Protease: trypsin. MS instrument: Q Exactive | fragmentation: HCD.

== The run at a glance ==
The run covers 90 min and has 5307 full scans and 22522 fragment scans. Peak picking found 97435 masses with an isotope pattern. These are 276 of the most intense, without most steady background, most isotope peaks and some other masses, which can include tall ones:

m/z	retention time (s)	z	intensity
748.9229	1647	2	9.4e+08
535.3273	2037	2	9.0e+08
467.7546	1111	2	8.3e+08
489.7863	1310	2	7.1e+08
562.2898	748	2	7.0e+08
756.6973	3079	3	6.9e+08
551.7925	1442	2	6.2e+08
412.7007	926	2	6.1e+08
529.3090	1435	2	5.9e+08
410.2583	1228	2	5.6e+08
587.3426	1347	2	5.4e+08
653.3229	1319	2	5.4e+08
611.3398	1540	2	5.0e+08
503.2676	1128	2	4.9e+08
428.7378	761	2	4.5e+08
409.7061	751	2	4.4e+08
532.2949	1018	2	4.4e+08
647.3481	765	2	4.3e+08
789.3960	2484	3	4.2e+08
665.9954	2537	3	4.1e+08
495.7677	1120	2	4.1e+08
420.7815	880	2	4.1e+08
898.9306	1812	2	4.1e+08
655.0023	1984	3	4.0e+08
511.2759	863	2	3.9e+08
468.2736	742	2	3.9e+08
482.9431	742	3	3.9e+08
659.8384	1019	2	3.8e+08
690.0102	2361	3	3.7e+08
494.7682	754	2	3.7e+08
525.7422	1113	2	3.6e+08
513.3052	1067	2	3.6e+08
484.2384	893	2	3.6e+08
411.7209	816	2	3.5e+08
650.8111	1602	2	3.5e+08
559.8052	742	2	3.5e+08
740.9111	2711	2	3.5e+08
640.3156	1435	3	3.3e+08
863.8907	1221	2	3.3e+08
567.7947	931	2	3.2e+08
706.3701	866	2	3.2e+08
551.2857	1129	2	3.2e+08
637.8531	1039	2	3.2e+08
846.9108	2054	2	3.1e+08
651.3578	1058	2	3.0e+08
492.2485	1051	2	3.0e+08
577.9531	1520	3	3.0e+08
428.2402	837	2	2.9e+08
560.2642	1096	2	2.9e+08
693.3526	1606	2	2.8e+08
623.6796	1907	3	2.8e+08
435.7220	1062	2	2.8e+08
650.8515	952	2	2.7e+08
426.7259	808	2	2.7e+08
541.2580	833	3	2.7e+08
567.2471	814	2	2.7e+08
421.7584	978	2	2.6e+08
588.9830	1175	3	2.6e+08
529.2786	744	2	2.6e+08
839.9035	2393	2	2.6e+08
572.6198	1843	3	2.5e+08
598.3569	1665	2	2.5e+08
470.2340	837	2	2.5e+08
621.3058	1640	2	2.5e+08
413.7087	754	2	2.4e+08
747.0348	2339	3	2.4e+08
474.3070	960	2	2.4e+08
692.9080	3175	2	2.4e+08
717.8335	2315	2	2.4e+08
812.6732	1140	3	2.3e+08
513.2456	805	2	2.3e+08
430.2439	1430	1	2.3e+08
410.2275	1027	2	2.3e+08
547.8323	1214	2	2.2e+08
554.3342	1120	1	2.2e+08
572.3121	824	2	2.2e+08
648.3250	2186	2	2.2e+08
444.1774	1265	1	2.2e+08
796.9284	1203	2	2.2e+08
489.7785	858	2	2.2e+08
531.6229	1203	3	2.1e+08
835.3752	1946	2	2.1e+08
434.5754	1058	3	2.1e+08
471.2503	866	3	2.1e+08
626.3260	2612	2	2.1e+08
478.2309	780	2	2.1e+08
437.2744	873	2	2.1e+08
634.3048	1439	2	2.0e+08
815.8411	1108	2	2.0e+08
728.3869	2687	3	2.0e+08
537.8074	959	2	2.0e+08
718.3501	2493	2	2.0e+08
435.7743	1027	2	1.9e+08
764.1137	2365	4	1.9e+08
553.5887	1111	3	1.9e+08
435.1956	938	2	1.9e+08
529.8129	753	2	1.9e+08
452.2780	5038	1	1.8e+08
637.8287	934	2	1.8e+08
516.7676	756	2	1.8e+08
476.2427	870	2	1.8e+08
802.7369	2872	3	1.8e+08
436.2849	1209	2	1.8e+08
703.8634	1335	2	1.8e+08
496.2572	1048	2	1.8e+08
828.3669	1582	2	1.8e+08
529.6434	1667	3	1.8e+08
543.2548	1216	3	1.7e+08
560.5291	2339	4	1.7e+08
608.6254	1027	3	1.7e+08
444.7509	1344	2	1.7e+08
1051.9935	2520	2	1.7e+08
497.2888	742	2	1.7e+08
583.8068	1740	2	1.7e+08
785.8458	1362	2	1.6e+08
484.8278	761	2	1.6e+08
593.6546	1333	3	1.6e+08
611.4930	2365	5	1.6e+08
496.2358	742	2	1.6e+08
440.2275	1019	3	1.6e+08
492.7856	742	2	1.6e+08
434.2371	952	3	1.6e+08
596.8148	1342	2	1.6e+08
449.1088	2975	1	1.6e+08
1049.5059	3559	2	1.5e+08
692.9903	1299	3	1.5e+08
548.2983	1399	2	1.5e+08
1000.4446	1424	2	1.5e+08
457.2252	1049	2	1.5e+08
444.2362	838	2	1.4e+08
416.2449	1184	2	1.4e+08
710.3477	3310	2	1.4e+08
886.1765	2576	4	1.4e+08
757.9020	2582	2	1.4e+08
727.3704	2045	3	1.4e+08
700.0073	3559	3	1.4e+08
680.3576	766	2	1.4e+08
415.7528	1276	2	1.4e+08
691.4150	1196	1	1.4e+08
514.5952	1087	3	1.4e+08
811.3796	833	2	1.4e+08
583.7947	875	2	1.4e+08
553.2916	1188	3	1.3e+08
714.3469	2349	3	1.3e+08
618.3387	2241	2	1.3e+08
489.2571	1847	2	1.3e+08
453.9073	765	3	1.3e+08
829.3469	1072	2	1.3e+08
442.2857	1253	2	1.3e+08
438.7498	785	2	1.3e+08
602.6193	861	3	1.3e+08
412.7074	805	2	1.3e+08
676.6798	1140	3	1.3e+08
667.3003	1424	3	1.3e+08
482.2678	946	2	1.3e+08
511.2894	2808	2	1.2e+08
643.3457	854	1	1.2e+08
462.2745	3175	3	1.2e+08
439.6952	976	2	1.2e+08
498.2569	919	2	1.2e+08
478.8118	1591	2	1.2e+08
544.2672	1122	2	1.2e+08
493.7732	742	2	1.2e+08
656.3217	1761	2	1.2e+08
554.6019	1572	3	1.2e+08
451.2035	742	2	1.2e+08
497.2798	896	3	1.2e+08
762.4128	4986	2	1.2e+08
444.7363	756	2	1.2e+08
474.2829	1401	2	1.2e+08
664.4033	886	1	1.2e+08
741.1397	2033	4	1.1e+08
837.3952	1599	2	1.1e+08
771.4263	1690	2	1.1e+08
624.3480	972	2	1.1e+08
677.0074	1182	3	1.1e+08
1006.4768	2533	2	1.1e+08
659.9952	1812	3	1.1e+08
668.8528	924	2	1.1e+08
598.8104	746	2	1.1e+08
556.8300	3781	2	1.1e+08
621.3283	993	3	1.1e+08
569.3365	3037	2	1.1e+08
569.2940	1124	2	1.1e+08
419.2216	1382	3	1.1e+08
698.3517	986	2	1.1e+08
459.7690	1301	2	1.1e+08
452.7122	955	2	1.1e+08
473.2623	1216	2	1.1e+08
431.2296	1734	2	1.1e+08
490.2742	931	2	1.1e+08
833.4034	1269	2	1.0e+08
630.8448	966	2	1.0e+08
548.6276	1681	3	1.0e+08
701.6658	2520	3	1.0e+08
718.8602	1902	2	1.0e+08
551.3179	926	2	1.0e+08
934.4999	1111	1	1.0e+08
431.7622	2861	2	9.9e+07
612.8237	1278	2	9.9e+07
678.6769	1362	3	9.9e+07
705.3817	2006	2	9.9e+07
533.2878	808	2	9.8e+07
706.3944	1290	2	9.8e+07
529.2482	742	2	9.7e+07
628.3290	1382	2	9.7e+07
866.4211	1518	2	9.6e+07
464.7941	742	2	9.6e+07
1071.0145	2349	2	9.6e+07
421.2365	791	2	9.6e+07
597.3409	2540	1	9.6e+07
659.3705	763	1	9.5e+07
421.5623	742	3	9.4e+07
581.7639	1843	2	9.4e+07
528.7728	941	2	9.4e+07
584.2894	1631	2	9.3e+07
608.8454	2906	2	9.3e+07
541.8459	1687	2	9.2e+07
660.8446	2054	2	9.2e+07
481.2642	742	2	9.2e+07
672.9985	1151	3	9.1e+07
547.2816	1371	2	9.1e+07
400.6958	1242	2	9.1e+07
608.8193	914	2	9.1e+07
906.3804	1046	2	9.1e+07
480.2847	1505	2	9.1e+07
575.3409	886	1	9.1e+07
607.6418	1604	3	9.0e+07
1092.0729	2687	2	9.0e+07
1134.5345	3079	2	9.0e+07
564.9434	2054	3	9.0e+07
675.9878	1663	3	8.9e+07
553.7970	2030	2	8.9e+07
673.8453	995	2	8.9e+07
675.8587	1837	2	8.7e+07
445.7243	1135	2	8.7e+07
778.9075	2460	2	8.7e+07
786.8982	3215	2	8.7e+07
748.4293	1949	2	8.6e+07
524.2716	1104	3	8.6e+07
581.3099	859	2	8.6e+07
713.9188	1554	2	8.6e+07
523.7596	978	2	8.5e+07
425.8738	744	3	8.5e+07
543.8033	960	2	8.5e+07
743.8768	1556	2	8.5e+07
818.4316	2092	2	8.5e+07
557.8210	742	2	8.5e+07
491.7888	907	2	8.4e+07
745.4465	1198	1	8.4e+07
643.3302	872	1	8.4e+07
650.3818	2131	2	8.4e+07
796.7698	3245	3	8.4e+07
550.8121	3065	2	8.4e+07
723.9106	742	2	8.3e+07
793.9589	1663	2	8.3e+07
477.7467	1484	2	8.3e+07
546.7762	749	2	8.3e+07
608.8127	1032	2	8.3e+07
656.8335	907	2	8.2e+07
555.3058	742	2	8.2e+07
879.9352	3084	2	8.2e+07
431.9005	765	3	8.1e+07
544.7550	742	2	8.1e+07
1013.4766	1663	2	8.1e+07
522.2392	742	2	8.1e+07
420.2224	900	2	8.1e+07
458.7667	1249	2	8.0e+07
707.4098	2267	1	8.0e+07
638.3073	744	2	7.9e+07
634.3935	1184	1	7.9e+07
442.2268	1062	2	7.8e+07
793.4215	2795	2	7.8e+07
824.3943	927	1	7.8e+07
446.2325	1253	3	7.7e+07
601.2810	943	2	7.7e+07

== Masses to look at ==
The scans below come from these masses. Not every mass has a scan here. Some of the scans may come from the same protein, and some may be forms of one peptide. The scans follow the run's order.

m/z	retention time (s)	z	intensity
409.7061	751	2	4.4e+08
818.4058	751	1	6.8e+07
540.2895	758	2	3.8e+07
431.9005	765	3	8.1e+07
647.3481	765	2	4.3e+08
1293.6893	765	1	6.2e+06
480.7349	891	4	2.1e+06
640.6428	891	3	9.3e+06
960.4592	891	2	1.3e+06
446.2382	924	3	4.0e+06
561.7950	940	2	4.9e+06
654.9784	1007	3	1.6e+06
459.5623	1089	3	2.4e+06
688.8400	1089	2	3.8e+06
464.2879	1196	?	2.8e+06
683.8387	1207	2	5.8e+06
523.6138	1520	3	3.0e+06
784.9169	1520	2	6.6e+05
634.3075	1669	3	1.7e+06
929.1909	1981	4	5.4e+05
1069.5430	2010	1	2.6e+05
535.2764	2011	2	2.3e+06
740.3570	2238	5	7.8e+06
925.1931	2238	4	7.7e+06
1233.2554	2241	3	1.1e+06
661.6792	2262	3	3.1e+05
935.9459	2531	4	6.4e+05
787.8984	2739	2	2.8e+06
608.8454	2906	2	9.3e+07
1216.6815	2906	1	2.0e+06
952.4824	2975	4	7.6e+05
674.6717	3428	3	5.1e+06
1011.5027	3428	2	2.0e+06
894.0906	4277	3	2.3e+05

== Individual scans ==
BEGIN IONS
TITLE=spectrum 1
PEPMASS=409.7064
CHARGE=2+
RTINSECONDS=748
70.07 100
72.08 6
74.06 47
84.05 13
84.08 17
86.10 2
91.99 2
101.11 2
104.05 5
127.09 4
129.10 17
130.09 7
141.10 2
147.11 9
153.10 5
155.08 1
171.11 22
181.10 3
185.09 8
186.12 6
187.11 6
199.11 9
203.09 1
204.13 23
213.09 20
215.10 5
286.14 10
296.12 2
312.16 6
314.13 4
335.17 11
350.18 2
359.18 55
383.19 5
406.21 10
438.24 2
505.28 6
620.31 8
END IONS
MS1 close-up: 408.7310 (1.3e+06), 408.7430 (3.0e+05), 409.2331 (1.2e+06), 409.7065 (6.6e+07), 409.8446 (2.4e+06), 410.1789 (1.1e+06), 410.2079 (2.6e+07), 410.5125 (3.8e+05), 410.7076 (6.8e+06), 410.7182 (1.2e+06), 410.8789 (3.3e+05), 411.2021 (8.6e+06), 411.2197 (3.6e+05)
What each peak is: y1 +K = 147.11 | y2 +G = 204.13 | y3 +M = 335.17 | y4 +A = 406.21 | y5 +V = 505.28 | y6 +D = 620.31 | y7 2+ +P = 359.18 | b2 +TP = 199.11 | b3 +D = 314.13 | y1-H2O = 129.10 | y1-NH3 = 130.09 | y2-H2O = 186.12 | y2-NH3 = 187.11 | y7-H2O 2+ = 350.18 | b2-H2O = 181.10 | b3-H2O = 296.12 | a1 = 74.06 | a2 = 171.11 | a3 = 286.14 | internal PD-CO = 185.09 | internal AM = 203.09 | internal PD = 213.09 | internal DV = 215.10 | internal PDV = 312.16 | internal PDVA = 383.19 | imm P = 70.07 | imm V = 72.08 | imm K-NH3 = 84.08 | imm K = 101.11 | imm M = 104.05
Potential peptides:
1. TPDVAMGK (probable)

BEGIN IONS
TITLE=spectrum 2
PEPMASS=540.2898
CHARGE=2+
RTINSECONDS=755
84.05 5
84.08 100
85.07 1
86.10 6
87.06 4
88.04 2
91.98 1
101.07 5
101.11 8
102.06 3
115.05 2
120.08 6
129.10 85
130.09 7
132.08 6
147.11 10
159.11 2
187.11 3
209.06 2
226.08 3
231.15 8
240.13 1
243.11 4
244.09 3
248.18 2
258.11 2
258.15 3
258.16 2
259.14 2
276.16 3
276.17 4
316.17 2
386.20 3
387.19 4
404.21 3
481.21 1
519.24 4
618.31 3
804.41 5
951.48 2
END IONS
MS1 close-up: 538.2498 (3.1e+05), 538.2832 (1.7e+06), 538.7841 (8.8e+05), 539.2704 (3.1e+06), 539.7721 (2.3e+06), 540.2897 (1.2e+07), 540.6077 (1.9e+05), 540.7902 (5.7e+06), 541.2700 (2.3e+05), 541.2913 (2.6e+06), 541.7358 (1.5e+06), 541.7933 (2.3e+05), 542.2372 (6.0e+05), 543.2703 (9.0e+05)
What each peak is: y1 +K = 147.11 | y2 +E = 276.16 | y3 +Q = 404.21 | y4 +D = 519.24 | y5 +V = 618.31 | y8 +FSV = 951.48 | b2 +KF = 276.17 | y1-H2O = 129.10 | y1-NH3 = 130.09 | y2-H2O = 258.15 | y3-H2O = 386.20 | y3-NH3 = 387.19 | b2-H2O = 258.16 | b2-NH3 = 259.14 | a1 = 101.11 | a2 = 248.18 | imm E-H2O = 84.05 | imm K-NH3 = 84.08 | imm D = 88.04 | imm Q = 101.07 | imm E = 102.06 | imm F = 120.08
Potential peptides:
1. KFSVVDQEK (confident)

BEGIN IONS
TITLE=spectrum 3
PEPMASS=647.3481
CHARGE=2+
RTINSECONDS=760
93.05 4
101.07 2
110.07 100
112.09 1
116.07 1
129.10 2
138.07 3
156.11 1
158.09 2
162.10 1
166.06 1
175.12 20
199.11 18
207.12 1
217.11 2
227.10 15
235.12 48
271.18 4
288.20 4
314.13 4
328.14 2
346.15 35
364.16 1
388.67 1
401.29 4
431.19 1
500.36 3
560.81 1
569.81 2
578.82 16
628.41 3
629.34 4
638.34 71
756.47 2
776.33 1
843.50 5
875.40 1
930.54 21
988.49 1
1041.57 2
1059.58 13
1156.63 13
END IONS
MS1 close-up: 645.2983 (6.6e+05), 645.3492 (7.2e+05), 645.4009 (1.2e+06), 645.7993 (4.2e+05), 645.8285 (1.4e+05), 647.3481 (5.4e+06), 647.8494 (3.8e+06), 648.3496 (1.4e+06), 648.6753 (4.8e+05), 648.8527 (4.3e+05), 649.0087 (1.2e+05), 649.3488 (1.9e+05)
What each peak is: y1 +R = 175.12 | y2 +L = 288.20 | y3 +I = 401.29 | y4 +V = 500.36 | y5 +Q = 628.41 | y6 +Q = 756.47 | y7 +S = 843.50 | y8 +S = 930.54 | y9 +E = 1059.58 | y10 +P = 1156.63 | y10 2+ = 578.82 | b2 +HP = 235.12 | b3 +E = 364.16 | y1-NH3 = 158.09 | y2-NH3 = 271.18 | y9-H2O = 1041.57 | y10-H2O 2+ = 569.81 | b2-H2O = 217.11 | b3-H2O = 346.15 | b7-H2O = 776.33 | b7-H2O 2+ = 388.67 | b8-H2O = 875.40 | b9-H2O = 988.49 | a2 = 207.12 | precursor-H2O 2+ = 638.34 | internal PE-CO = 199.11 | internal PE = 227.10 | internal PES = 314.13 | internal SSQQ = 431.19 | imm Q = 101.07 | imm H = 110.07 | imm R-NH3 = 112.09
Potential peptides:
1. HPESSQQVILR (confident)

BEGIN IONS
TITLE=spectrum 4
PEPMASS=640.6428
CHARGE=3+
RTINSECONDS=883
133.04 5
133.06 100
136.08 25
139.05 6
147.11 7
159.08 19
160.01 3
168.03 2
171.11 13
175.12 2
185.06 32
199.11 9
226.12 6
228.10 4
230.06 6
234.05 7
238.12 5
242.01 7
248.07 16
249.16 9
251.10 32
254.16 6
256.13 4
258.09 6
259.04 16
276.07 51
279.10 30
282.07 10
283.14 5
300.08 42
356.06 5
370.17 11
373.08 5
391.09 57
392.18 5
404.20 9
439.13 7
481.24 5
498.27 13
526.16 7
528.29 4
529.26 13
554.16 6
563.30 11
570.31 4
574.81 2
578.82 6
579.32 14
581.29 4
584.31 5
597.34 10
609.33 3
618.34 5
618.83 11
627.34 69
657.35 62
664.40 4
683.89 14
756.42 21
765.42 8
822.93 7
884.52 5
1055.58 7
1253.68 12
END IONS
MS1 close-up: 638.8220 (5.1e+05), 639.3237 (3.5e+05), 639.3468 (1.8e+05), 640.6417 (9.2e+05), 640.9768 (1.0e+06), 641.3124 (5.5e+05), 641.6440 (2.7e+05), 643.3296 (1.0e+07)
What each peak is: y1 +K = 147.11 | y3 +PC(cam) = 404.20 | y5 +PR = 657.35 | y6 +V = 756.42 | y7 +K = 884.52 | y9 +GN = 1055.58 | y9 2+ = 528.29 | y10 2+ +T = 578.82 | y11 +P = 1253.68 | y11 2+ = 627.34 | y12 2+ +L = 683.89 | y13 2+ +Y = 765.42 | y14 2+ +D = 822.93 | b2 +DC(cam) = 276.07 | b3 +D = 391.09 | b4 +Y = 554.16 | y10-NH3 2+ = 570.31 | y11-H2O 2+ = 618.34 | y11-NH3 2+ = 618.83 | b3-H2O = 373.08 | a2 = 248.07 | a4 = 526.16 | internal TG = 159.08 | internal PT-CO = 171.11 | internal PT = 199.11 | internal PTG-H2O = 238.12 | internal DY-CO = 251.10 | internal PR = 254.16 | internal PTG = 256.13 | internal PC(cam) = 258.09 | internal DY = 279.10 | internal PTGN = 370.17 | internal DYL = 392.18 | internal C(cam)DY = 439.13 | internal PTGNK = 498.27 | internal PTGNKV = 597.34 | imm C(cam) = 133.04 | imm Y = 136.08
Potential peptides:
1. DC(cam)DYLPTGNKVPRPC(cam)K (confident)

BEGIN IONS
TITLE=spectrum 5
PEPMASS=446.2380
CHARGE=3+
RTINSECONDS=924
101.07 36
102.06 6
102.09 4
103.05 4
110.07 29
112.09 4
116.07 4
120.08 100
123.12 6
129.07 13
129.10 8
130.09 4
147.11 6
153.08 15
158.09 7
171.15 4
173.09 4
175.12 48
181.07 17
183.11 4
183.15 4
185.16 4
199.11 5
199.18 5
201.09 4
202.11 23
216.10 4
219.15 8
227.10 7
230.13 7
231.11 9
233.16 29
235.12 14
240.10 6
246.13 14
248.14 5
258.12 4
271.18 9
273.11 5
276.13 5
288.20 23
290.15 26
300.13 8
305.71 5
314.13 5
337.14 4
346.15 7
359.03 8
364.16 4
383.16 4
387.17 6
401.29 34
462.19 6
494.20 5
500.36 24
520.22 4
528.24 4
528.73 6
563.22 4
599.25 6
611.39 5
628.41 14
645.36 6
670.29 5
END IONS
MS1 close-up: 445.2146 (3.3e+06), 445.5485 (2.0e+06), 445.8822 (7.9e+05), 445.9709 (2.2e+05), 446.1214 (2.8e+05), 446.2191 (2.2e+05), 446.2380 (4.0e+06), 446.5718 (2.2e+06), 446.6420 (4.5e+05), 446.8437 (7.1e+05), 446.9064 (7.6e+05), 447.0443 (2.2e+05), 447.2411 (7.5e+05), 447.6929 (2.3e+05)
What each peak is: y1 +R = 175.12 | y2 +L = 288.20 | y3 +I = 401.29 | y4 +V = 500.36 | y5 +Q = 628.41 | b1 +(carb)-H = 181.07 | b4 +PES = 494.20 | y1-NH3 = 158.09 | y2-NH3 = 271.18 | y5-NH3 = 611.39 | b5-H2O = 563.22 | a1 = 153.08 | internal PES = 314.13 | imm Q = 101.07 | imm E = 102.06 | imm H = 110.07 | imm R-NH3 = 112.09
Potential peptides:
1. (carb)-HPESSQQVILR (unlikely)

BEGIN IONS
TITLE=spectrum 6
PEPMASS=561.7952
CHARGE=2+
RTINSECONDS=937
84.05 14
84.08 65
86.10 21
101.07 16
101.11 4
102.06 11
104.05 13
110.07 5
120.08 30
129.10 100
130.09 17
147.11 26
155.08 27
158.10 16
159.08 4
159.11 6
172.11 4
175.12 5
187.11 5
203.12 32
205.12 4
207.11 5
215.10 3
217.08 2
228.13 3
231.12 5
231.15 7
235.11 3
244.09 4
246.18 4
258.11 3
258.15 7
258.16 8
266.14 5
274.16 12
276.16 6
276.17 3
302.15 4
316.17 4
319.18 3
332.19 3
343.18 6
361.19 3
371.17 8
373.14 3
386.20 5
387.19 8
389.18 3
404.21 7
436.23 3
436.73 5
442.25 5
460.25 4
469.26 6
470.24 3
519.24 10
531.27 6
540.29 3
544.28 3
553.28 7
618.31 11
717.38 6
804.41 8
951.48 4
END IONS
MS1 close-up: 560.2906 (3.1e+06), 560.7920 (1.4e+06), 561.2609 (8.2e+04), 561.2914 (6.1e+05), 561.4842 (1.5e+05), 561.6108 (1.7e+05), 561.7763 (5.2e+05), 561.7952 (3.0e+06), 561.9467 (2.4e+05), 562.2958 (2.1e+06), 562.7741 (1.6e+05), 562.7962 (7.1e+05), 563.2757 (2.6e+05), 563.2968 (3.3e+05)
Against scan 2, this peptide measures about 43.01 Da heavier. Recurring here: that scan's y1, y2, y3, y4, y5 and y8. Shifted by that mass: that scan's b2 to 319.18.
What each peak is: y1 +K = 147.11 | y2 +E = 276.16 | y3 +Q = 404.21 | y4 +D = 519.24 | y5 +V = 618.31 | y6 +V = 717.38 | y7 +S = 804.41 | y8 +F = 951.48 | b1 +(carb)-K = 172.11 | b2 +F = 319.18 | y1-H2O = 129.10 | y1-NH3 = 130.09 | y2-H2O = 258.15 | y3-H2O = 386.20 | y3-NH3 = 387.19 | b2-NH3 = 302.15 | b3-NH3 = 389.18 | precursor-NH3 2+ = 553.28 | internal DQE = 373.14 | imm E-H2O = 84.05 | imm K-NH3 = 84.08 | imm Q = 101.07 | imm K = 101.11 | imm E = 102.06 | imm F = 120.08
Potential peptides:
1. (carb)-KFSVVDQEK (probable)

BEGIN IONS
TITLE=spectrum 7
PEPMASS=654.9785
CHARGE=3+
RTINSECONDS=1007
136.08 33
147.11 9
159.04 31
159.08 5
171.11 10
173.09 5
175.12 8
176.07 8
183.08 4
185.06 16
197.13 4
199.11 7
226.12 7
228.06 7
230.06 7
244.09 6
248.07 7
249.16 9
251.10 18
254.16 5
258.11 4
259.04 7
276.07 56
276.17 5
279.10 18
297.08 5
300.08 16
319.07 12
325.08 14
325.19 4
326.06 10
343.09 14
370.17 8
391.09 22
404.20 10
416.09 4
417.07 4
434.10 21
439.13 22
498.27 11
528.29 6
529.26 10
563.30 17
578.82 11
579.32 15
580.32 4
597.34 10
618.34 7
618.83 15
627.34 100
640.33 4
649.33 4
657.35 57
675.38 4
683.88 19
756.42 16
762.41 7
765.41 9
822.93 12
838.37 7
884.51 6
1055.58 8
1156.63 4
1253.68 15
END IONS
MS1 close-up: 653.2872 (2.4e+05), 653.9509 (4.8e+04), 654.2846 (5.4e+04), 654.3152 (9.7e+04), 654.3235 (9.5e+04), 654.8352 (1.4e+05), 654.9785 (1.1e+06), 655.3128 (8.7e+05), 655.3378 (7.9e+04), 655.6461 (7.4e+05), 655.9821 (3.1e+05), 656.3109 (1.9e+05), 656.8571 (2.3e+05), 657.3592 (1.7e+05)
Relative to scan 4, this peptide measures about 43.01 Da heavier. The peaks in common include that scan's y9, y9 2+, y10 2+, y11, y11 2+, y12 2+, y13 2+ and y14 2+. Moved by the same mass: scan 4's b2 to 319.07, b3 to 434.10.
What each peak is: y1 +K = 147.11 | y3 +PC(cam) = 404.20 | y5 +PR = 657.35 | y6 +V = 756.42 | y7 +K = 884.51 | y9 +GN = 1055.58 | y9 2+ = 528.29 | y10 +T = 1156.63 | y10 2+ = 578.82 | y11 +P = 1253.68 | y11 2+ = 627.34 | y12 2+ +L = 683.88 | y13 2+ +Y = 765.41 | y14 2+ +D = 822.93 | b1 +(carb)-D = 159.04 | b2 +C(cam) = 319.07 | b3 +D = 434.10 | y5-NH3 = 640.33 | y11-H2O 2+ = 618.34 | y11-NH3 2+ = 618.83 | b3-H2O = 416.09 | internal TG = 159.08 | internal PT-CO = 171.11 | internal VP = 197.13 | internal PT = 199.11 | internal C(cam)D-CO = 248.07 | internal DY-CO = 251.10 | internal PR = 254.16 | internal C(cam)D = 276.07 | internal DY = 279.10 | internal PTGN = 370.17 | internal C(cam)DY = 439.13 | internal PTGNK = 498.27 | internal PTGNKV = 597.34 | imm Y = 136.08 | y10 2+ iso1 = 579.32
Potential peptides:
1. (carb)-DC(cam)DYLPTGNKVPRPC(cam)K (probable)

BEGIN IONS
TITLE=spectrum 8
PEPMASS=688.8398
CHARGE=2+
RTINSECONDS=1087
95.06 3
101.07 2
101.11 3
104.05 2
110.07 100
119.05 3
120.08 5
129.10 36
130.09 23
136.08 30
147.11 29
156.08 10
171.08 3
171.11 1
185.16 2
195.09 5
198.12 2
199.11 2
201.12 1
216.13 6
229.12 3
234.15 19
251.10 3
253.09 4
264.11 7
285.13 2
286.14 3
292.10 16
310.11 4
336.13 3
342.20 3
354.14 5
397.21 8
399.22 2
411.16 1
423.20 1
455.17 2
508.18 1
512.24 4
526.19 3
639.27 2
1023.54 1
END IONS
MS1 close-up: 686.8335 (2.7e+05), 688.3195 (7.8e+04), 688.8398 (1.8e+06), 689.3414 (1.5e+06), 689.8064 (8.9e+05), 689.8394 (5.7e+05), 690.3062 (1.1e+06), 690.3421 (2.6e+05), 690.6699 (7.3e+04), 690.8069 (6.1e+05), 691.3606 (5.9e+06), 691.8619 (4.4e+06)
What each peak is: y1 +K = 147.11 | y2 +S = 234.15 | y3 +Y = 397.21 | y4 +D = 512.24 | y9 = 1023.54 | b3 +TDH = 354.14 | b4 +G = 411.16 | b5 +D = 526.19 | b6 +I = 639.27 | y1-H2O = 129.10 | y1-NH3 = 130.09 | y2-H2O = 216.13 | b3-H2O = 336.13 | b5-H2O = 508.18 | internal HG = 195.09 | internal DI-CO = 201.12 | internal DI = 229.12 | internal YS = 251.10 | internal DH = 253.09 | internal GDI = 286.14 | internal DHG = 310.11 | internal DIL = 342.20 | internal GDIL = 399.22 | internal HGDI = 423.20 | imm K = 101.11 | imm H = 110.07 | imm Y = 136.08
Potential peptides:
1. TDHGDILIDYSK (confident)

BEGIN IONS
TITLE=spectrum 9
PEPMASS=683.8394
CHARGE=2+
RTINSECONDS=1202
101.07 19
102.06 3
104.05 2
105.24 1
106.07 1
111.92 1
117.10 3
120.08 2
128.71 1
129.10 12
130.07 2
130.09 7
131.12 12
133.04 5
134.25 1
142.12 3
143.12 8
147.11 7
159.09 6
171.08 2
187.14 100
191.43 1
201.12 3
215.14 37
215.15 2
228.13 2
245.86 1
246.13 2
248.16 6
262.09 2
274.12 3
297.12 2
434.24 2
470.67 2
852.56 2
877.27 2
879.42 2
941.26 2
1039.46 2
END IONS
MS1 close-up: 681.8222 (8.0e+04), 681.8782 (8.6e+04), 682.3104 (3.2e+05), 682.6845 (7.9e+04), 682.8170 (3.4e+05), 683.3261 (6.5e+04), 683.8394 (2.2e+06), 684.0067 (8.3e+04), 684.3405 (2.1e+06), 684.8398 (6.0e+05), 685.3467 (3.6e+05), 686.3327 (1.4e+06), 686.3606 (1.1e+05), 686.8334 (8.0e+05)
What each peak is: y1 +K = 147.11 | y2 +T = 248.16 | y3 +W = 434.24 | y8 = 879.42 | y9 +C(cam) = 1039.46 | b2 +TI = 215.14 | y1-H2O = 129.10 | y1-NH3 = 130.09 | a2 = 187.14 | internal IC(cam)-CO = 246.13 | internal C(cam)T = 262.09 | internal IC(cam) = 274.12 | imm E = 102.06 | imm C(cam) = 133.04 | imm W = 159.09
Potential peptides:
1. TIIC(cam)TASGEWTK (confident)

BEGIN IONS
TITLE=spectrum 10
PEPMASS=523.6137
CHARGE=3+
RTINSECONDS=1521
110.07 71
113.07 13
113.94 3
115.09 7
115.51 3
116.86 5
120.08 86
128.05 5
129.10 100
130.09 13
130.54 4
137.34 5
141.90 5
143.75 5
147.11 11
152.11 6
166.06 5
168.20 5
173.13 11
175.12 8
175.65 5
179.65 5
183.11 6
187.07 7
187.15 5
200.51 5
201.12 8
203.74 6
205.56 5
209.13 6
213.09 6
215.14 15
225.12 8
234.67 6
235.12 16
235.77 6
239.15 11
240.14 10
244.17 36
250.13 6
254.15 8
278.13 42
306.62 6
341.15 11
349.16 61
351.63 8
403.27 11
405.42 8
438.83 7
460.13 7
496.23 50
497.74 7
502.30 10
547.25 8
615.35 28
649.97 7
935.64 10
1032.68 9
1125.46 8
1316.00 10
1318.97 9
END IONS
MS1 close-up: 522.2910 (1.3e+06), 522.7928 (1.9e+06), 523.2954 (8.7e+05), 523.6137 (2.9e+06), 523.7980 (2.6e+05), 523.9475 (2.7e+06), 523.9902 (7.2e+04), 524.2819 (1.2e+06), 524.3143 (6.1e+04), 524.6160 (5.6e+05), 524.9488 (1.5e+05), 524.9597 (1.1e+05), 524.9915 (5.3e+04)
What each peak is: y1 +K = 147.11 | y3 +QK = 403.27 | y5 +PD = 615.35 | b2 +(carb)-PH = 278.13 | b3 +A = 349.16 | b4 +F = 496.23 | y1-H2O = 129.10 | y1-NH3 = 130.09 | a1 = 113.07 | a2 = 250.13 | internal LT-CO = 187.15 | internal PD = 213.09 | internal LT = 215.14 | internal PDQ = 341.15 | imm H = 110.07 | imm F = 120.08
Potential peptides:
1. (carb)-PHAFPFLTPDQKK (probable)

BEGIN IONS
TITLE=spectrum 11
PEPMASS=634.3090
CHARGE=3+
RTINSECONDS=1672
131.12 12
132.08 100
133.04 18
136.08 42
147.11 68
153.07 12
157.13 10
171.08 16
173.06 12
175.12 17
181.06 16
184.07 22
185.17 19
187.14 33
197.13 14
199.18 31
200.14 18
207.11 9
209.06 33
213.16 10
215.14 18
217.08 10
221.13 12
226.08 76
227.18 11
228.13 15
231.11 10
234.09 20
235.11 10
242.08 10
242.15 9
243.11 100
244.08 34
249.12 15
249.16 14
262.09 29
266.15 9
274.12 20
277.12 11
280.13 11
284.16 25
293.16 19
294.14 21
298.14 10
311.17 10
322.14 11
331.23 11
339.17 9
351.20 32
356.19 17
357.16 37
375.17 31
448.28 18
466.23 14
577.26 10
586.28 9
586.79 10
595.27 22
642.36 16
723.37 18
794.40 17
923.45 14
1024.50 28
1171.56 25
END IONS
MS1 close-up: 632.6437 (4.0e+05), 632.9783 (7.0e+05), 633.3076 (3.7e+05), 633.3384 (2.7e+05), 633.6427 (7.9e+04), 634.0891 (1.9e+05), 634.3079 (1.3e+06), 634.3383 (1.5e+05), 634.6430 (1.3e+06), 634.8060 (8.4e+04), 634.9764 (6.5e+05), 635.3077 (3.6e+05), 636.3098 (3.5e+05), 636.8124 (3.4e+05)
What each peak is: y1 +K = 147.11 | y3 +GF = 351.20 | y4 +D = 466.23 | y5 +E = 595.27 | y5 2+ = 298.14 | y6 +K = 723.37 | y7 +A = 794.40 | y8 +E = 923.45 | y9 +T = 1024.50 | y10 +F = 1171.56 | y10 2+ = 586.28 | b2 +NQ = 243.11 | b3 +I = 356.19 | y5-H2O = 577.26 | b2-NH3 = 226.08 | b3-NH3 = 339.17 | internal IC(cam)T-H2O = 357.16 | internal IC(cam)T = 375.17 | imm C(cam) = 133.04 | y10 2+ iso1 = 586.79
Potential peptides:
1. NQIC(cam)TIFTEAKEDGFK (confident)

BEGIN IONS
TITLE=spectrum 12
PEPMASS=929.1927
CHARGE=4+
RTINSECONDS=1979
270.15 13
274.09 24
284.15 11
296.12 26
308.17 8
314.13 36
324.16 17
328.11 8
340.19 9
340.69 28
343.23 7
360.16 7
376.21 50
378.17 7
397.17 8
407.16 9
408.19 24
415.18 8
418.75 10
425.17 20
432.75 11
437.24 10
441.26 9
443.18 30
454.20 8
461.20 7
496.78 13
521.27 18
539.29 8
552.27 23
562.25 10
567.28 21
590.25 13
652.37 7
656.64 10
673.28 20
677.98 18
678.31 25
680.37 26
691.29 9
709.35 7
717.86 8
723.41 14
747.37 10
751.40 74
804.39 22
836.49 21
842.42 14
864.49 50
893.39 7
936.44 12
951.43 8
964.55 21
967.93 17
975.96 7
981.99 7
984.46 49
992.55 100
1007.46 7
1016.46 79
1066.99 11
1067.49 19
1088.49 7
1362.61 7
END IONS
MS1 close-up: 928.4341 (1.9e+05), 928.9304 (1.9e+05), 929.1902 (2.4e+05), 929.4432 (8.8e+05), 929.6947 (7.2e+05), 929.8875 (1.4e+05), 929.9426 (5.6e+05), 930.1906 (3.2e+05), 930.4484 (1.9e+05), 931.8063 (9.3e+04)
What each peak is: y3 +C(cam)TK = 408.19 | y4 +L = 521.27 | y6 +PE = 747.37 | y7 +G = 804.39 | y8 +M(ox) = 951.43 | y9 +H = 1088.49 | y17 2+ = 967.93 | y18 2+ +P = 1016.46 | y18 3+ = 677.98 | y19 2+ +T = 1066.99 | b3 +RHC(cam) = 454.20 | b4 +I = 567.28 | b4 2+ = 284.15 | b5 +L = 680.37 | b5 2+ = 340.69 | b6 +A = 751.40 | b6 2+ = 376.21 | b7 +I = 864.49 | b7 2+ = 432.75 | b8 +Q = 992.55 | b8 2+ = 496.78 | b12 2+ = 717.86 | y18-CH4SO 2+ = 984.46 | y18-H2O 2+ = 1007.46 | b12-NH3 2+ = 709.35 | a4 = 539.29 | a5 = 652.37 | a6 = 723.41 | a7 = 836.49 | a8 = 964.55 | internal PDT-H2O = 296.12 | internal PDT = 314.13 | internal PPE = 324.16 | internal PEL = 340.19 | internal TEF-H2O = 360.16 | internal TEF = 378.17 | internal PPEL = 437.24 | internal PDTE = 443.18 | internal PPELD = 552.27 | internal PDTEF = 590.25 | internal PDTEFT = 691.29 | y18 3+ iso1 = 678.31 | y19 2+ iso1 = 1067.49
Potential peptides:
1. RHC(cam)ILAIQPDTEFTPPELDASSFHM(ox)GPELC(cam)TK (confident)

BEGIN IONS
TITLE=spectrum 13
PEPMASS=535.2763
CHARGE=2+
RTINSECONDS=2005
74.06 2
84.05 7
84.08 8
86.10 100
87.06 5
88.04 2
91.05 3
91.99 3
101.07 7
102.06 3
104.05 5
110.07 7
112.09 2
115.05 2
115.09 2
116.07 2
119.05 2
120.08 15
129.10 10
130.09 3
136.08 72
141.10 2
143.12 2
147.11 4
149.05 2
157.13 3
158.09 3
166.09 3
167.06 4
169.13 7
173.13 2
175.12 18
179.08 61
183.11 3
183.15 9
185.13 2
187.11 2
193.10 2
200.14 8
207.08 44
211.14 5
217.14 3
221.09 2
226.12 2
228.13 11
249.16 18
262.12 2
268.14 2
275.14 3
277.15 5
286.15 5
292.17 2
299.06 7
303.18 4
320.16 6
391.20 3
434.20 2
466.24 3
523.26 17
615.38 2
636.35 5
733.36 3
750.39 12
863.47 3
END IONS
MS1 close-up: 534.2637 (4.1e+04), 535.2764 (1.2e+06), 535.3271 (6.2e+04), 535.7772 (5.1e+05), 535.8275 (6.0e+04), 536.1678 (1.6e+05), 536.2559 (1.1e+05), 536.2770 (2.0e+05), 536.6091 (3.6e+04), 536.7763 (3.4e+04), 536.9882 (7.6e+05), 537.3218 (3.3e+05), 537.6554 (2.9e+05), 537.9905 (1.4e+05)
What each peak is: y1 +R = 175.12 | y2 +Q = 303.18 | y3 +Y = 466.24 | y4 +G = 523.26 | y5 +I = 636.35 | y6 +N = 750.39 | y7 +I = 863.47 | b1 +(carb)-Y = 207.08 | b2 +I = 320.16 | b3 +N = 434.20 | y1-NH3 = 158.09 | y2-NH3 = 286.15 | y6-NH3 = 733.36 | a1 = 179.08 | a2 = 292.17 | internal GY-CO = 193.10 | internal IN-CO = 200.14 | internal GY = 221.09 | internal IN = 228.13 | imm Q-NH3 = 84.05 | imm L/I = 86.10 | imm N = 87.06 | imm Q = 101.07 | imm R-NH3 = 112.09 | imm Y = 136.08
Potential peptides:
1. (carb)-YINIGYQR (probable)

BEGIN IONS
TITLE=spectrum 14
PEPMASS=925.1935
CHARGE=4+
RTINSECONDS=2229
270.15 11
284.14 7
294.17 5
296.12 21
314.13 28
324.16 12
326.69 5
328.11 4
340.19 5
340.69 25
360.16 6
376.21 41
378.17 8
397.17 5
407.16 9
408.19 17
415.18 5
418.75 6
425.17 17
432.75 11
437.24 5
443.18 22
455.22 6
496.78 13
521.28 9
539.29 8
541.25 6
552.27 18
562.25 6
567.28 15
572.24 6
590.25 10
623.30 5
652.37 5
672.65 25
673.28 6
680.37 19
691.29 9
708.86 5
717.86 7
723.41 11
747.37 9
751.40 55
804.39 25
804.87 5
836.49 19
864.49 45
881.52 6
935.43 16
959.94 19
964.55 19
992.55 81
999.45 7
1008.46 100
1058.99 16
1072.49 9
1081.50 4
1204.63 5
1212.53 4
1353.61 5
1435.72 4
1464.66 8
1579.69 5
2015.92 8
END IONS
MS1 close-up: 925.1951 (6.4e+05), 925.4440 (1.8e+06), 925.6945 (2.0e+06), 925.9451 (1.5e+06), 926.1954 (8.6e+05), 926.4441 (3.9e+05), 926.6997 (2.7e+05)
Compared with scan 12, this peptide measures about 16.00 Da lighter. The peaks in common include that scan's b7 2+, b8, b8 2+, b12 2+, y3, y4, y6 and y7. Moved by the same mass, divided by the ion's charge: scan 12's y8 to 935.43, y9 to 1072.49, y17 2+ to 959.94, y18 2+ to 1008.46, y18 3+ to 672.65.
What each peak is: y3 +C(cam)TK = 408.19 | y4 +L = 521.28 | y6 +PE = 747.37 | y7 +G = 804.39 | y8 +M = 935.43 | y9 +H = 1072.49 | y13 = 1464.66 | y14 +D = 1579.69 | y17 2+ +PEL = 959.94 | y18 +P = 2015.92 | y18 2+ = 1008.46 | y18 3+ = 672.65 | y19 2+ +T = 1058.99 | y24 2+ = 1353.61 | b2 +RH = 294.17 | b4 +C(cam)I = 567.28 | b4 2+ = 284.14 | b5 +L = 680.37 | b5 2+ = 340.69 | b6 +A = 751.40 | b6 2+ = 376.21 | b7 +I = 864.49 | b7 2+ = 432.75 | b8 +Q = 992.55 | b8 2+ = 496.78 | b10 +PD = 1204.63 | b12 2+ +TE = 717.86 | y18-H2O 2+ = 999.45 | b12-H2O 2+ = 708.86 | a4 = 539.29 | a5 = 652.37 | a6 = 723.41 | a7 = 836.49 | a8 = 964.55 | internal PDT-H2O = 296.12 | internal PDT = 314.13 | internal PPE = 324.16 | internal PEL = 340.19 | internal TEF-H2O = 360.16 | internal TEF = 378.17 | internal PPEL = 437.24 | internal PDTE = 443.18 | internal PELD = 455.22 | internal PPELD = 552.27 | internal PDTEF = 590.25 | internal PPELDA = 623.30 | internal PDTEFT = 691.29
Potential peptides:
1. RHC(cam)ILAIQPDTEFTPPELDASSFHMGPELC(cam)TK (confident)

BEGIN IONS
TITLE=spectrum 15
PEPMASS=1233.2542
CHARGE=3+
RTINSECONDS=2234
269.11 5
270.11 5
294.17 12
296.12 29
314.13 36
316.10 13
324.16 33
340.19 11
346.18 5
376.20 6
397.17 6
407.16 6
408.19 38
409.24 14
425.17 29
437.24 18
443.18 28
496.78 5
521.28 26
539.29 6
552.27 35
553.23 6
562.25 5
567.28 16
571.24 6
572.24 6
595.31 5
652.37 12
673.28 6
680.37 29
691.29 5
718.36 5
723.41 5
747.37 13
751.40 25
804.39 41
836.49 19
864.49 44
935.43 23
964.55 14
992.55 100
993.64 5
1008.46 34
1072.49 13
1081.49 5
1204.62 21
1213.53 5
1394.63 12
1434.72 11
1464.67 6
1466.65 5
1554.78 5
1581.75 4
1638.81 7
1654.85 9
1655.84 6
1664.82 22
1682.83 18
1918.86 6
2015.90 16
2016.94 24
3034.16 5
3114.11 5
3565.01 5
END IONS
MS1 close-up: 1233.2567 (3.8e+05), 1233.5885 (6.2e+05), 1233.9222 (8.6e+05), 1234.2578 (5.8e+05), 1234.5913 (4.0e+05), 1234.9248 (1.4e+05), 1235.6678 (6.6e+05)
The same neutral mass as scan 14, at another charge and at about the same time. The peaks in common include that scan's y4, y6, y7, y8, y9, y13, y18 and y18 2+.
What each peak is: y3 +C(cam)TK = 408.19 | y4 +L = 521.28 | y6 +PE = 747.37 | y7 +G = 804.39 | y8 +M = 935.43 | y9 +H = 1072.49 | y13 = 1464.67 | y17 = 1918.86 | y18 +P = 2015.90 | y18 2+ = 1008.46 | b2 +RH = 294.17 | b4 +C(cam)I = 567.28 | b5 +L = 680.37 | b6 +A = 751.40 | b6 2+ = 376.20 | b7 +I = 864.49 | b8 +Q = 992.55 | b8 2+ = 496.78 | b10 +PD = 1204.62 | b12 +TE = 1434.72 | b14 +FT = 1682.83 | b14-H2O = 1664.82 | a4 = 539.29 | a5 = 652.37 | a6 = 723.41 | a7 = 836.49 | a8 = 964.55 | internal HM = 269.11 | internal PDT-H2O = 296.12 | internal PDT = 314.13 | internal PPE = 324.16 | internal PEL = 340.19 | internal FTP = 346.18 | internal PPEL = 437.24 | internal PDTE = 443.18 | internal PPELD = 552.27 | internal PDTEFT = 691.29
Potential peptides:
1. RHC(cam)ILAIQPDTEFTPPELDASSFHMGPELC(cam)TK (confident)

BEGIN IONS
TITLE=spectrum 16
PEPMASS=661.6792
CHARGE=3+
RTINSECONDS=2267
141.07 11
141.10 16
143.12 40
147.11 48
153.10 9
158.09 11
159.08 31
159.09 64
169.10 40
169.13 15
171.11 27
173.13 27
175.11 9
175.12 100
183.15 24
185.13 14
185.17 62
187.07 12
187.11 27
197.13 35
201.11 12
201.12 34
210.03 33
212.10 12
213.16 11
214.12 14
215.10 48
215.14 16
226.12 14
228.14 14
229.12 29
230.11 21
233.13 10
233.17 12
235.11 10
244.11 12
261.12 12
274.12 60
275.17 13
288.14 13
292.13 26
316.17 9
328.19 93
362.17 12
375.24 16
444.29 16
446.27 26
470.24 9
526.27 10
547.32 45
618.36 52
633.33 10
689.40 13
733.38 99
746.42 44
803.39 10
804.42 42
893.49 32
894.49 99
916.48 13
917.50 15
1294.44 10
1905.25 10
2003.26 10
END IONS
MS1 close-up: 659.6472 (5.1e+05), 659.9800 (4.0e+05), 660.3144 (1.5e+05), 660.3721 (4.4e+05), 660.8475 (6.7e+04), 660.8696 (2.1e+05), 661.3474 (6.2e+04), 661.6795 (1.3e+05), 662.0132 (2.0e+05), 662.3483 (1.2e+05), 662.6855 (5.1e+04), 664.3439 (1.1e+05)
What each peak is: y1 +R = 175.12 | y3 +TV = 375.24 | y4 +A = 446.27 | y5 +T = 547.32 | y6 +A = 618.36 | y7 +D = 733.38 | y8 +A = 804.42 | y9 +L = 917.50 | b2 +AP = 169.10 | b6 = 633.33 | y1-NH3 = 158.09 | a2 = 141.10 | internal PYT = 362.17
Potential peptides:
1. APYTTVFGTQLADATATVR (confident)

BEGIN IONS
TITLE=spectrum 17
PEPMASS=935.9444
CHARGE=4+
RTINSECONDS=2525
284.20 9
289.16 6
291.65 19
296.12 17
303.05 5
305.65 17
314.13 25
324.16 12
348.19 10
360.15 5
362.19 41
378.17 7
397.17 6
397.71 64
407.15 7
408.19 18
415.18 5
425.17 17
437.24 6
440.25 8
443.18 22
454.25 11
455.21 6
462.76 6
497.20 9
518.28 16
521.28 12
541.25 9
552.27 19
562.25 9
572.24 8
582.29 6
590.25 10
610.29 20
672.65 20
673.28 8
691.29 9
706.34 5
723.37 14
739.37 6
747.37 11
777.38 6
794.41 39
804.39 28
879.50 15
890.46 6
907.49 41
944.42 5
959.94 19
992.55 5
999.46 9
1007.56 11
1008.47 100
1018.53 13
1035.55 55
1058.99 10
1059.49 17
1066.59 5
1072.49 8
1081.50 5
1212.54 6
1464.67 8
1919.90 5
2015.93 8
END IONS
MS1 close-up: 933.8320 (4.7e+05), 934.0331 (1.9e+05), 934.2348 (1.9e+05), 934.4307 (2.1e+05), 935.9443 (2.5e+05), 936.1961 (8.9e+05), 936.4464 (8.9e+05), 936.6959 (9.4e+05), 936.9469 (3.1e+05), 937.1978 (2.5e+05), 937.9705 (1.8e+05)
Against scan 14, the neutral mass is about 43.00 Da heavier. Shared peaks include scan 14's y7, y9, y13, y17 2+, y18, y18 2+, y18 3+ and y19 2+. Moved by the same mass, divided by the ion's charge: that scan's b4 to 610.29, b4 2+ to 305.65, b5 to 723.37, b5 2+ to 362.19, b6 to 794.41.
What each peak is: y3 +C(cam)TK = 408.19 | y4 +L = 521.28 | y6 +PE = 747.37 | y7 +G = 804.39 | y9 +HM = 1072.49 | y13 = 1464.67 | y17 2+ = 959.94 | y18 +P = 2015.93 | y18 2+ = 1008.47 | y18 3+ = 672.65 | y19 2+ +T = 1058.99 | b3 +(carb)-RHC(cam) = 497.20 | b4 +I = 610.29 | b4 2+ = 305.65 | b5 +L = 723.37 | b5 2+ = 362.19 | b6 +A = 794.41 | b6 2+ = 397.71 | b7 +I = 907.49 | b7 2+ = 454.25 | b8 +Q = 1035.55 | b8 2+ = 518.28 | b12 2+ = 739.37 | y18-H2O 2+ = 999.46 | b6-NH3 = 777.38 | b7-NH3 = 890.46 | b8-NH3 = 1018.53 | a4 = 582.29 | a7 = 879.50 | a8 = 1007.56 | internal PDT-H2O = 296.12 | internal PDT = 314.13 | internal PPE = 324.16 | internal TEF-H2O = 360.15 | internal TEF = 378.17 | internal PPEL = 437.24 | internal PDTE = 443.18 | internal PELD = 455.21 | internal PPELD = 552.27 | internal PDTEF = 590.25 | internal PDTEFT = 691.29 | y19 2+ iso1 = 1059.49
Potential peptides:
1. (carb)-RHC(cam)ILAIQPDTEFTPPELDASSFHMGPELC(cam)TK (probable)

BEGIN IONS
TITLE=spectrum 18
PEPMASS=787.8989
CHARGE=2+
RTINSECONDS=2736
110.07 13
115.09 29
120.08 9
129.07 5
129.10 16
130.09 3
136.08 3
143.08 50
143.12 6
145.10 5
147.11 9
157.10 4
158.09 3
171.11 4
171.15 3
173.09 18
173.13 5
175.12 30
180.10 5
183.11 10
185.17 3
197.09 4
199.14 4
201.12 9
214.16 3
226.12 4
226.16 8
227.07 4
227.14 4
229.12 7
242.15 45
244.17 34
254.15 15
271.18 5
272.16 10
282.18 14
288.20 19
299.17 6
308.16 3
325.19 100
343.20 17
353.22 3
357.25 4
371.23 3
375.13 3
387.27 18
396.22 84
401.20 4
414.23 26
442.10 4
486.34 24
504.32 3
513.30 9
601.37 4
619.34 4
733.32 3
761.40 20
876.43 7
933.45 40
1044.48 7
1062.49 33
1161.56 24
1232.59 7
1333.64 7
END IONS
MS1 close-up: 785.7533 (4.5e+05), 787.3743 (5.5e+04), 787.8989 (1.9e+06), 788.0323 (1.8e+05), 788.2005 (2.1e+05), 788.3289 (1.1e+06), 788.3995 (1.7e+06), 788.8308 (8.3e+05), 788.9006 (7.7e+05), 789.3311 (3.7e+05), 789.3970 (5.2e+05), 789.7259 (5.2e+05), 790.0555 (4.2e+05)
What each peak is: y1 +R = 175.12 | y2 +L = 288.20 | y3 +V = 387.27 | y4 +V = 486.34 | y5 +D = 601.37 | y6 +C(cam) = 761.40 | y7 +D = 876.43 | y8 +G = 933.45 | y9 +E = 1062.49 | y10 +V = 1161.56 | y11 +A = 1232.59 | y12 +T = 1333.64 | b1 +(carb)-V = 143.08 | b2 +V = 242.15 | b3 +T = 343.20 | b4 +A = 414.23 | b5 +V = 513.30 | y1-NH3 = 158.09 | y2-NH3 = 271.18 | y9-H2O = 1044.48 | b3-H2O = 325.19 | b4-H2O = 396.22 | a1 = 115.09 | a2 = 214.16 | internal AV-CO = 143.12 | internal TA-CO = 145.10 | internal AV = 171.11 | internal VV-CO = 171.15 | internal TA = 173.09 | internal VT-CO = 173.13 | internal VT-H2O = 183.11 | internal VV = 199.14 | internal VT = 201.12 | internal VE = 229.12 | internal VTA-H2O = 254.15 | internal VTA = 272.16 | internal VTAV = 371.23 | internal C(cam)DV = 375.13 | internal TAVE = 401.20
Potential peptides:
1. (carb)-VVTAVEGDC(cam)DVVLR (probable)

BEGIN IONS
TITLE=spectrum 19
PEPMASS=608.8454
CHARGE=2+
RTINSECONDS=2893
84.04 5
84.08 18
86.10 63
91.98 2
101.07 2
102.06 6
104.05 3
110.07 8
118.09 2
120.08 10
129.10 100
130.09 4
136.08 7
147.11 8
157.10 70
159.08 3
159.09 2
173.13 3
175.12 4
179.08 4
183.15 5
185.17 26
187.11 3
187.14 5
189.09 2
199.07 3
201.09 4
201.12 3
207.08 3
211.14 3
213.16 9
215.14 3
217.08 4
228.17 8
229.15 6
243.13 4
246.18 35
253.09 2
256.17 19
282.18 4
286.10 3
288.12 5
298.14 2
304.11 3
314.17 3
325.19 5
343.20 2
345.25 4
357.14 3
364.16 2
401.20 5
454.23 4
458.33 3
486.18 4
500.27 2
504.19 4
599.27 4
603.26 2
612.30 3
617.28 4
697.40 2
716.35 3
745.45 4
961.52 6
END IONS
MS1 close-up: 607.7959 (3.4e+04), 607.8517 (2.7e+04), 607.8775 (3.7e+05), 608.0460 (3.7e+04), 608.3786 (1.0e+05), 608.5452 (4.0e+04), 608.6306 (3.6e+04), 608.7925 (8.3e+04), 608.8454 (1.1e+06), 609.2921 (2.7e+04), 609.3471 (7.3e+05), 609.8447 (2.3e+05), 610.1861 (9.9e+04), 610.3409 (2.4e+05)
What each peak is: y1 +V = 118.09 | y2 +K = 246.18 | y3 +V = 345.25 | y4 +L = 458.33 | y7 +SAE = 745.45 | y9 +SE = 961.52 | b1 +(carb)-L = 157.10 | b2 +V = 256.17 | b3 +S = 343.20 | y2-NH3 = 229.15 | b3-H2O = 325.19 | b4-H2O = 454.23 | b6-H2O = 612.30 | a1 = 129.10 | a2 = 228.17 | internal SA = 159.08 | internal LV-CO = 185.17 | internal VS = 187.11 | internal SE-CO = 189.09 | internal SE-H2O = 199.07 | internal AE = 201.09 | internal LV = 213.16 | internal EL-CO = 215.14 | internal SE = 217.08 | internal EL = 243.13 | internal SES-H2O = 286.10 | internal ESA = 288.12 | internal SES = 304.11 | internal AEL = 314.17 | internal SAEL = 401.20 | imm E-H2O = 84.04 | imm K-NH3 = 84.08 | imm L/I = 86.10 | imm E = 102.06
Potential peptides:
1. (carb)-LVSESAELVKV (probable)

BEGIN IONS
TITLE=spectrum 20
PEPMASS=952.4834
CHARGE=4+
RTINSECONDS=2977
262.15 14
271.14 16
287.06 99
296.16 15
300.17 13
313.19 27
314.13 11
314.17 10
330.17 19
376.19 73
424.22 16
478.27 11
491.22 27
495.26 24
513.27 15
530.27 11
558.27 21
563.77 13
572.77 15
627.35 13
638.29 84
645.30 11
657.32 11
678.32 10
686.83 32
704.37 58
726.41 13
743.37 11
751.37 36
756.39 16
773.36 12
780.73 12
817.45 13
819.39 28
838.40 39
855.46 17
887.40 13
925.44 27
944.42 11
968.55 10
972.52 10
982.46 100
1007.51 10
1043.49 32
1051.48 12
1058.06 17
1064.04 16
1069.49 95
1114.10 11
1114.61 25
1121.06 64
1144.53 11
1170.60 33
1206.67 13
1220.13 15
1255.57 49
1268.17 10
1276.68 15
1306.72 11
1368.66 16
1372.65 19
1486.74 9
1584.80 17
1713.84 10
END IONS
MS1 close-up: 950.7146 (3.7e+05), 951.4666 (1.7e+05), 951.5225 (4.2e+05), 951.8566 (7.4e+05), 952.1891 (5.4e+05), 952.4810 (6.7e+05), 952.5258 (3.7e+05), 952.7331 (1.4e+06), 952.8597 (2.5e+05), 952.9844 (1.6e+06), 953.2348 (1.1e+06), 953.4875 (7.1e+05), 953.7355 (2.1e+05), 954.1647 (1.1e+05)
What each peak is: y2 +SR = 262.15 | y3 +N = 376.19 | y4 +D = 491.22 | y5 +F = 638.29 | y6 +I = 751.37 | y7 +S = 838.40 | y8 +S = 925.44 | y9 +G = 982.46 | y10 +S = 1069.49 | y11 +W = 1255.57 | y12 +L = 1368.66 | b5 = 558.27 | b6 +S = 645.30 | b8 +GA = 773.36 | b9 +N = 887.40 | b10 +G = 944.42 | b11 +V = 1043.49 | b12 +T = 1144.53 | b12 2+ = 572.77 | b14 +LD = 1372.65 | b14 2+ = 686.83 | b15 2+ +L = 743.37 | b16 +V = 1584.80 | b17 +E = 1713.84 | b21 2+ = 1064.04 | b22 2+ +N = 1121.06 | b23 2+ +V = 1170.60 | b23 3+ = 780.73 | b24 2+ +V = 1220.13 | b25 2+ +L = 1276.68 | y10-H2O = 1051.48 | b12-H2O 2+ = 563.77 | b14-NH3 2+ = 678.32 | b25-NH3 2+ = 1268.17 | a5 = 530.27 | internal NGV = 271.14 | internal LW = 300.17 | internal NVV = 313.19 | internal TLD = 330.17
Potential peptides:
1. SGIYHSGANGVTLDLVEGDKINVVLWSGSSIFDNSR (confident)

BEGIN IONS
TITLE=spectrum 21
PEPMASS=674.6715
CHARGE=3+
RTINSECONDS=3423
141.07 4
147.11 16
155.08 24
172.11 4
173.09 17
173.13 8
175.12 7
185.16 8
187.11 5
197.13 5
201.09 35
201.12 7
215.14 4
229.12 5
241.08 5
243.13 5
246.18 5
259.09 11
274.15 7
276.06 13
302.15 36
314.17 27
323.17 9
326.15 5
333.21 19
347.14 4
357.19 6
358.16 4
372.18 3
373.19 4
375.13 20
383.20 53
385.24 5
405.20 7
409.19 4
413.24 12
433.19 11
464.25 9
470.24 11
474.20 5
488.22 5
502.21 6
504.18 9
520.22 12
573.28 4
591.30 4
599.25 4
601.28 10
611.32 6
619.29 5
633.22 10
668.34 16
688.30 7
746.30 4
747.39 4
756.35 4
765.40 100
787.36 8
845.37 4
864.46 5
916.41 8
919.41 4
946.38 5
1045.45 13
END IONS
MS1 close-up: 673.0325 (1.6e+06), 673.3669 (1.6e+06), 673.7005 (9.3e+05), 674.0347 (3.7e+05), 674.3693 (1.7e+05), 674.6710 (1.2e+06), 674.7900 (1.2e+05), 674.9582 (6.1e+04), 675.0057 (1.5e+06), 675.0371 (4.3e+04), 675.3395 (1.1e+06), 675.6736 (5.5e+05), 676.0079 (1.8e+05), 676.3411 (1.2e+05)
What each peak is: y1 +K = 147.11 | b2 +DI = 229.12 | b4 +AL = 413.24 | b8 = 916.41 | b9 +E = 1045.45 | b10 2+ +R = 601.28 | a2 = 201.12 | a4 = 385.24
Potential peptides:
1. DIALMDEQEREEFIRK (probable)

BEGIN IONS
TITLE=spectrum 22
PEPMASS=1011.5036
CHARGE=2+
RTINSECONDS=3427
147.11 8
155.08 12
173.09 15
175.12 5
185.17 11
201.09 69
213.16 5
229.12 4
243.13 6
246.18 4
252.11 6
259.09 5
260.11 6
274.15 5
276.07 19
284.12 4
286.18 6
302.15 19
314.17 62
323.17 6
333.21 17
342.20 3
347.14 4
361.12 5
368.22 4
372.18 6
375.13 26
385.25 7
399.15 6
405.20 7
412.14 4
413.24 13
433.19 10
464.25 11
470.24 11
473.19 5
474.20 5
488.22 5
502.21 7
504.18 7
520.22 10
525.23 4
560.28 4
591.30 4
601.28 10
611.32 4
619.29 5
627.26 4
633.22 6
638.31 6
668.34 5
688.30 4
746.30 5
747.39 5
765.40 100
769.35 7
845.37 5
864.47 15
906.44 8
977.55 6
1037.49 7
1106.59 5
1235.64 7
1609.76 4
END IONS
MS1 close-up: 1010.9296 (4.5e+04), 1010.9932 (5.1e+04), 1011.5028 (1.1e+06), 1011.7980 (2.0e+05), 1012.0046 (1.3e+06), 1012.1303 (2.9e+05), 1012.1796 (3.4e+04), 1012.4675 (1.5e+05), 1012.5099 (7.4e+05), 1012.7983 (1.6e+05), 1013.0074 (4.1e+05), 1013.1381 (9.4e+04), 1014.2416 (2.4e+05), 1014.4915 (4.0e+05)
Same neutral mass as scan 21, at another charge and at about the same time. Shared peaks include scan 21's b2, b4, b10 2+ and y1.
What each peak is: y1 +K = 147.11 | y7 = 977.55 | y8 +E = 1106.59 | y12 = 1609.76 | b2 +DI = 229.12 | b4 +AL = 413.24 | b10 2+ = 601.28 | a4 = 385.25
Potential peptides:
1. DIALMDEQEREEFIRK (probable)

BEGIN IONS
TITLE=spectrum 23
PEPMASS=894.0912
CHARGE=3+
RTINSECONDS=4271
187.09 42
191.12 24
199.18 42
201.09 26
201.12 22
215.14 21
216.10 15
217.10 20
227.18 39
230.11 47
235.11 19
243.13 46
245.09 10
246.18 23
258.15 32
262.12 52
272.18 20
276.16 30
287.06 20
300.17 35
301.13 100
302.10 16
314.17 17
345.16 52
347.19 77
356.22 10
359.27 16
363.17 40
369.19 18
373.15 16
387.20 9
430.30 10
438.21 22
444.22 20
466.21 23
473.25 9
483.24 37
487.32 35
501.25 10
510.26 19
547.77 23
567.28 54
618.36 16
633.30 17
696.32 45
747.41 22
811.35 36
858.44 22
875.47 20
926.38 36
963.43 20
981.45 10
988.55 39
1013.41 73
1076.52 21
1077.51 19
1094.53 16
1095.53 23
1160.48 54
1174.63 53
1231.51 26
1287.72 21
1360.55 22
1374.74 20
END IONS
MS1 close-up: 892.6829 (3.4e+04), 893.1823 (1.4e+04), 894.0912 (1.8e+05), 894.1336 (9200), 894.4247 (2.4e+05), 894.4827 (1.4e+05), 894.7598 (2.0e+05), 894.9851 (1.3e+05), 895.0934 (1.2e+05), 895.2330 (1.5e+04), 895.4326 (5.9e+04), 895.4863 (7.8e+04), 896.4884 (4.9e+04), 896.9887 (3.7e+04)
What each peak is: y2 +EK = 276.16 | y3 +A = 347.19 | y4 +Y = 510.26 | y5 +G = 567.28 | y6 +E = 696.32 | y7 +D = 811.35 | y8 +D = 926.38 | y9 +S = 1013.41 | y10 +F = 1160.48 | y11 +A = 1231.51 | y12 +E = 1360.55 | b2 +FN = 262.12 | b3 +T = 363.17 | b8 = 981.45 | b9 +I = 1094.53 | y2-H2O = 258.15 | b2-NH3 = 245.09 | b3-H2O = 345.16 | b4-H2O = 444.22 | b8-H2O = 963.43 | b9-H2O = 1076.52 | b9-NH3 = 1077.51 | internal IL-CO = 199.18 | internal EA = 201.09 | internal TV = 201.12 | internal IE-CO = 215.14 | internal NT = 216.10 | internal FS-H2O = 217.10 | internal IL = 227.18 | internal FS = 235.11 | internal IE = 243.13 | internal WI-CO = 272.18 | internal WI = 300.17 | internal DEG = 302.10 | internal IEA = 314.17 | internal LIE = 356.22 | internal GEW = 373.15
Potential peptides:
1. FNTVFGEWILIEAFSDDEGYAEK (confident)

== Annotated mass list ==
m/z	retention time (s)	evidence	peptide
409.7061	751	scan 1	TPDVAMGK
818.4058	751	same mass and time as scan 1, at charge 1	TPDVAMGK
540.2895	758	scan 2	KFSVVDQEK
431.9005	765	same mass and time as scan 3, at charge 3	HPESSQQVILR
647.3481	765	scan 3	HPESSQQVILR
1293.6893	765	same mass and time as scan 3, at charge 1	HPESSQQVILR
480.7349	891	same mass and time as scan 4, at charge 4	DC(cam)DYLPTGNKVPRPC(cam)K
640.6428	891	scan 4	DC(cam)DYLPTGNKVPRPC(cam)K
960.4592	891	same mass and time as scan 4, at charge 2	DC(cam)DYLPTGNKVPRPC(cam)K
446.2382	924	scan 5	(carb)-HPESSQQVILR (only a guess)
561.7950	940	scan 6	(carb)-KFSVVDQEK
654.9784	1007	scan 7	(carb)-DC(cam)DYLPTGNKVPRPC(cam)K
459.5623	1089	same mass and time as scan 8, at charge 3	TDHGDILIDYSK
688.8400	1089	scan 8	TDHGDILIDYSK
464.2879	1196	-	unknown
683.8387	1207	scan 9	TIIC(cam)TASGEWTK
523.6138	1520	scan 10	(carb)-PHAFPFLTPDQKK
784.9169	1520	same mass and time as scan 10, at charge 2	(carb)-PHAFPFLTPDQKK
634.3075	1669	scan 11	NQIC(cam)TIFTEAKEDGFK
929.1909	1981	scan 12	RHC(cam)ILAIQPDTEFTPPELDASSFHM(ox)GPELC(cam)TK
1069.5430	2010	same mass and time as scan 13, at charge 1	(carb)-YINIGYQR
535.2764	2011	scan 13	(carb)-YINIGYQR
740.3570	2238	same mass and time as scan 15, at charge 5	RHC(cam)ILAIQPDTEFTPPELDASSFHMGPELC(cam)TK
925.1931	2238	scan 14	RHC(cam)ILAIQPDTEFTPPELDASSFHMGPELC(cam)TK
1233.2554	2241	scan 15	RHC(cam)ILAIQPDTEFTPPELDASSFHMGPELC(cam)TK
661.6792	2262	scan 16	APYTTVFGTQLADATATVR
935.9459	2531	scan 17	(carb)-RHC(cam)ILAIQPDTEFTPPELDASSFHMGPELC(cam)TK
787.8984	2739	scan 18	(carb)-VVTAVEGDC(cam)DVVLR
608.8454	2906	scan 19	(carb)-LVSESAELVKV
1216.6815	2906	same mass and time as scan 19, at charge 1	(carb)-LVSESAELVKV
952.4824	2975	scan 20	SGIYHSGANGVTLDLVEGDKINVVLWSGSSIFDNSR
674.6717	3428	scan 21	DIALMDEQEREEFIRK
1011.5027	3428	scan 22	DIALMDEQEREEFIRK
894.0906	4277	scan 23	FNTVFGEWILIEAFSDDEGYAEK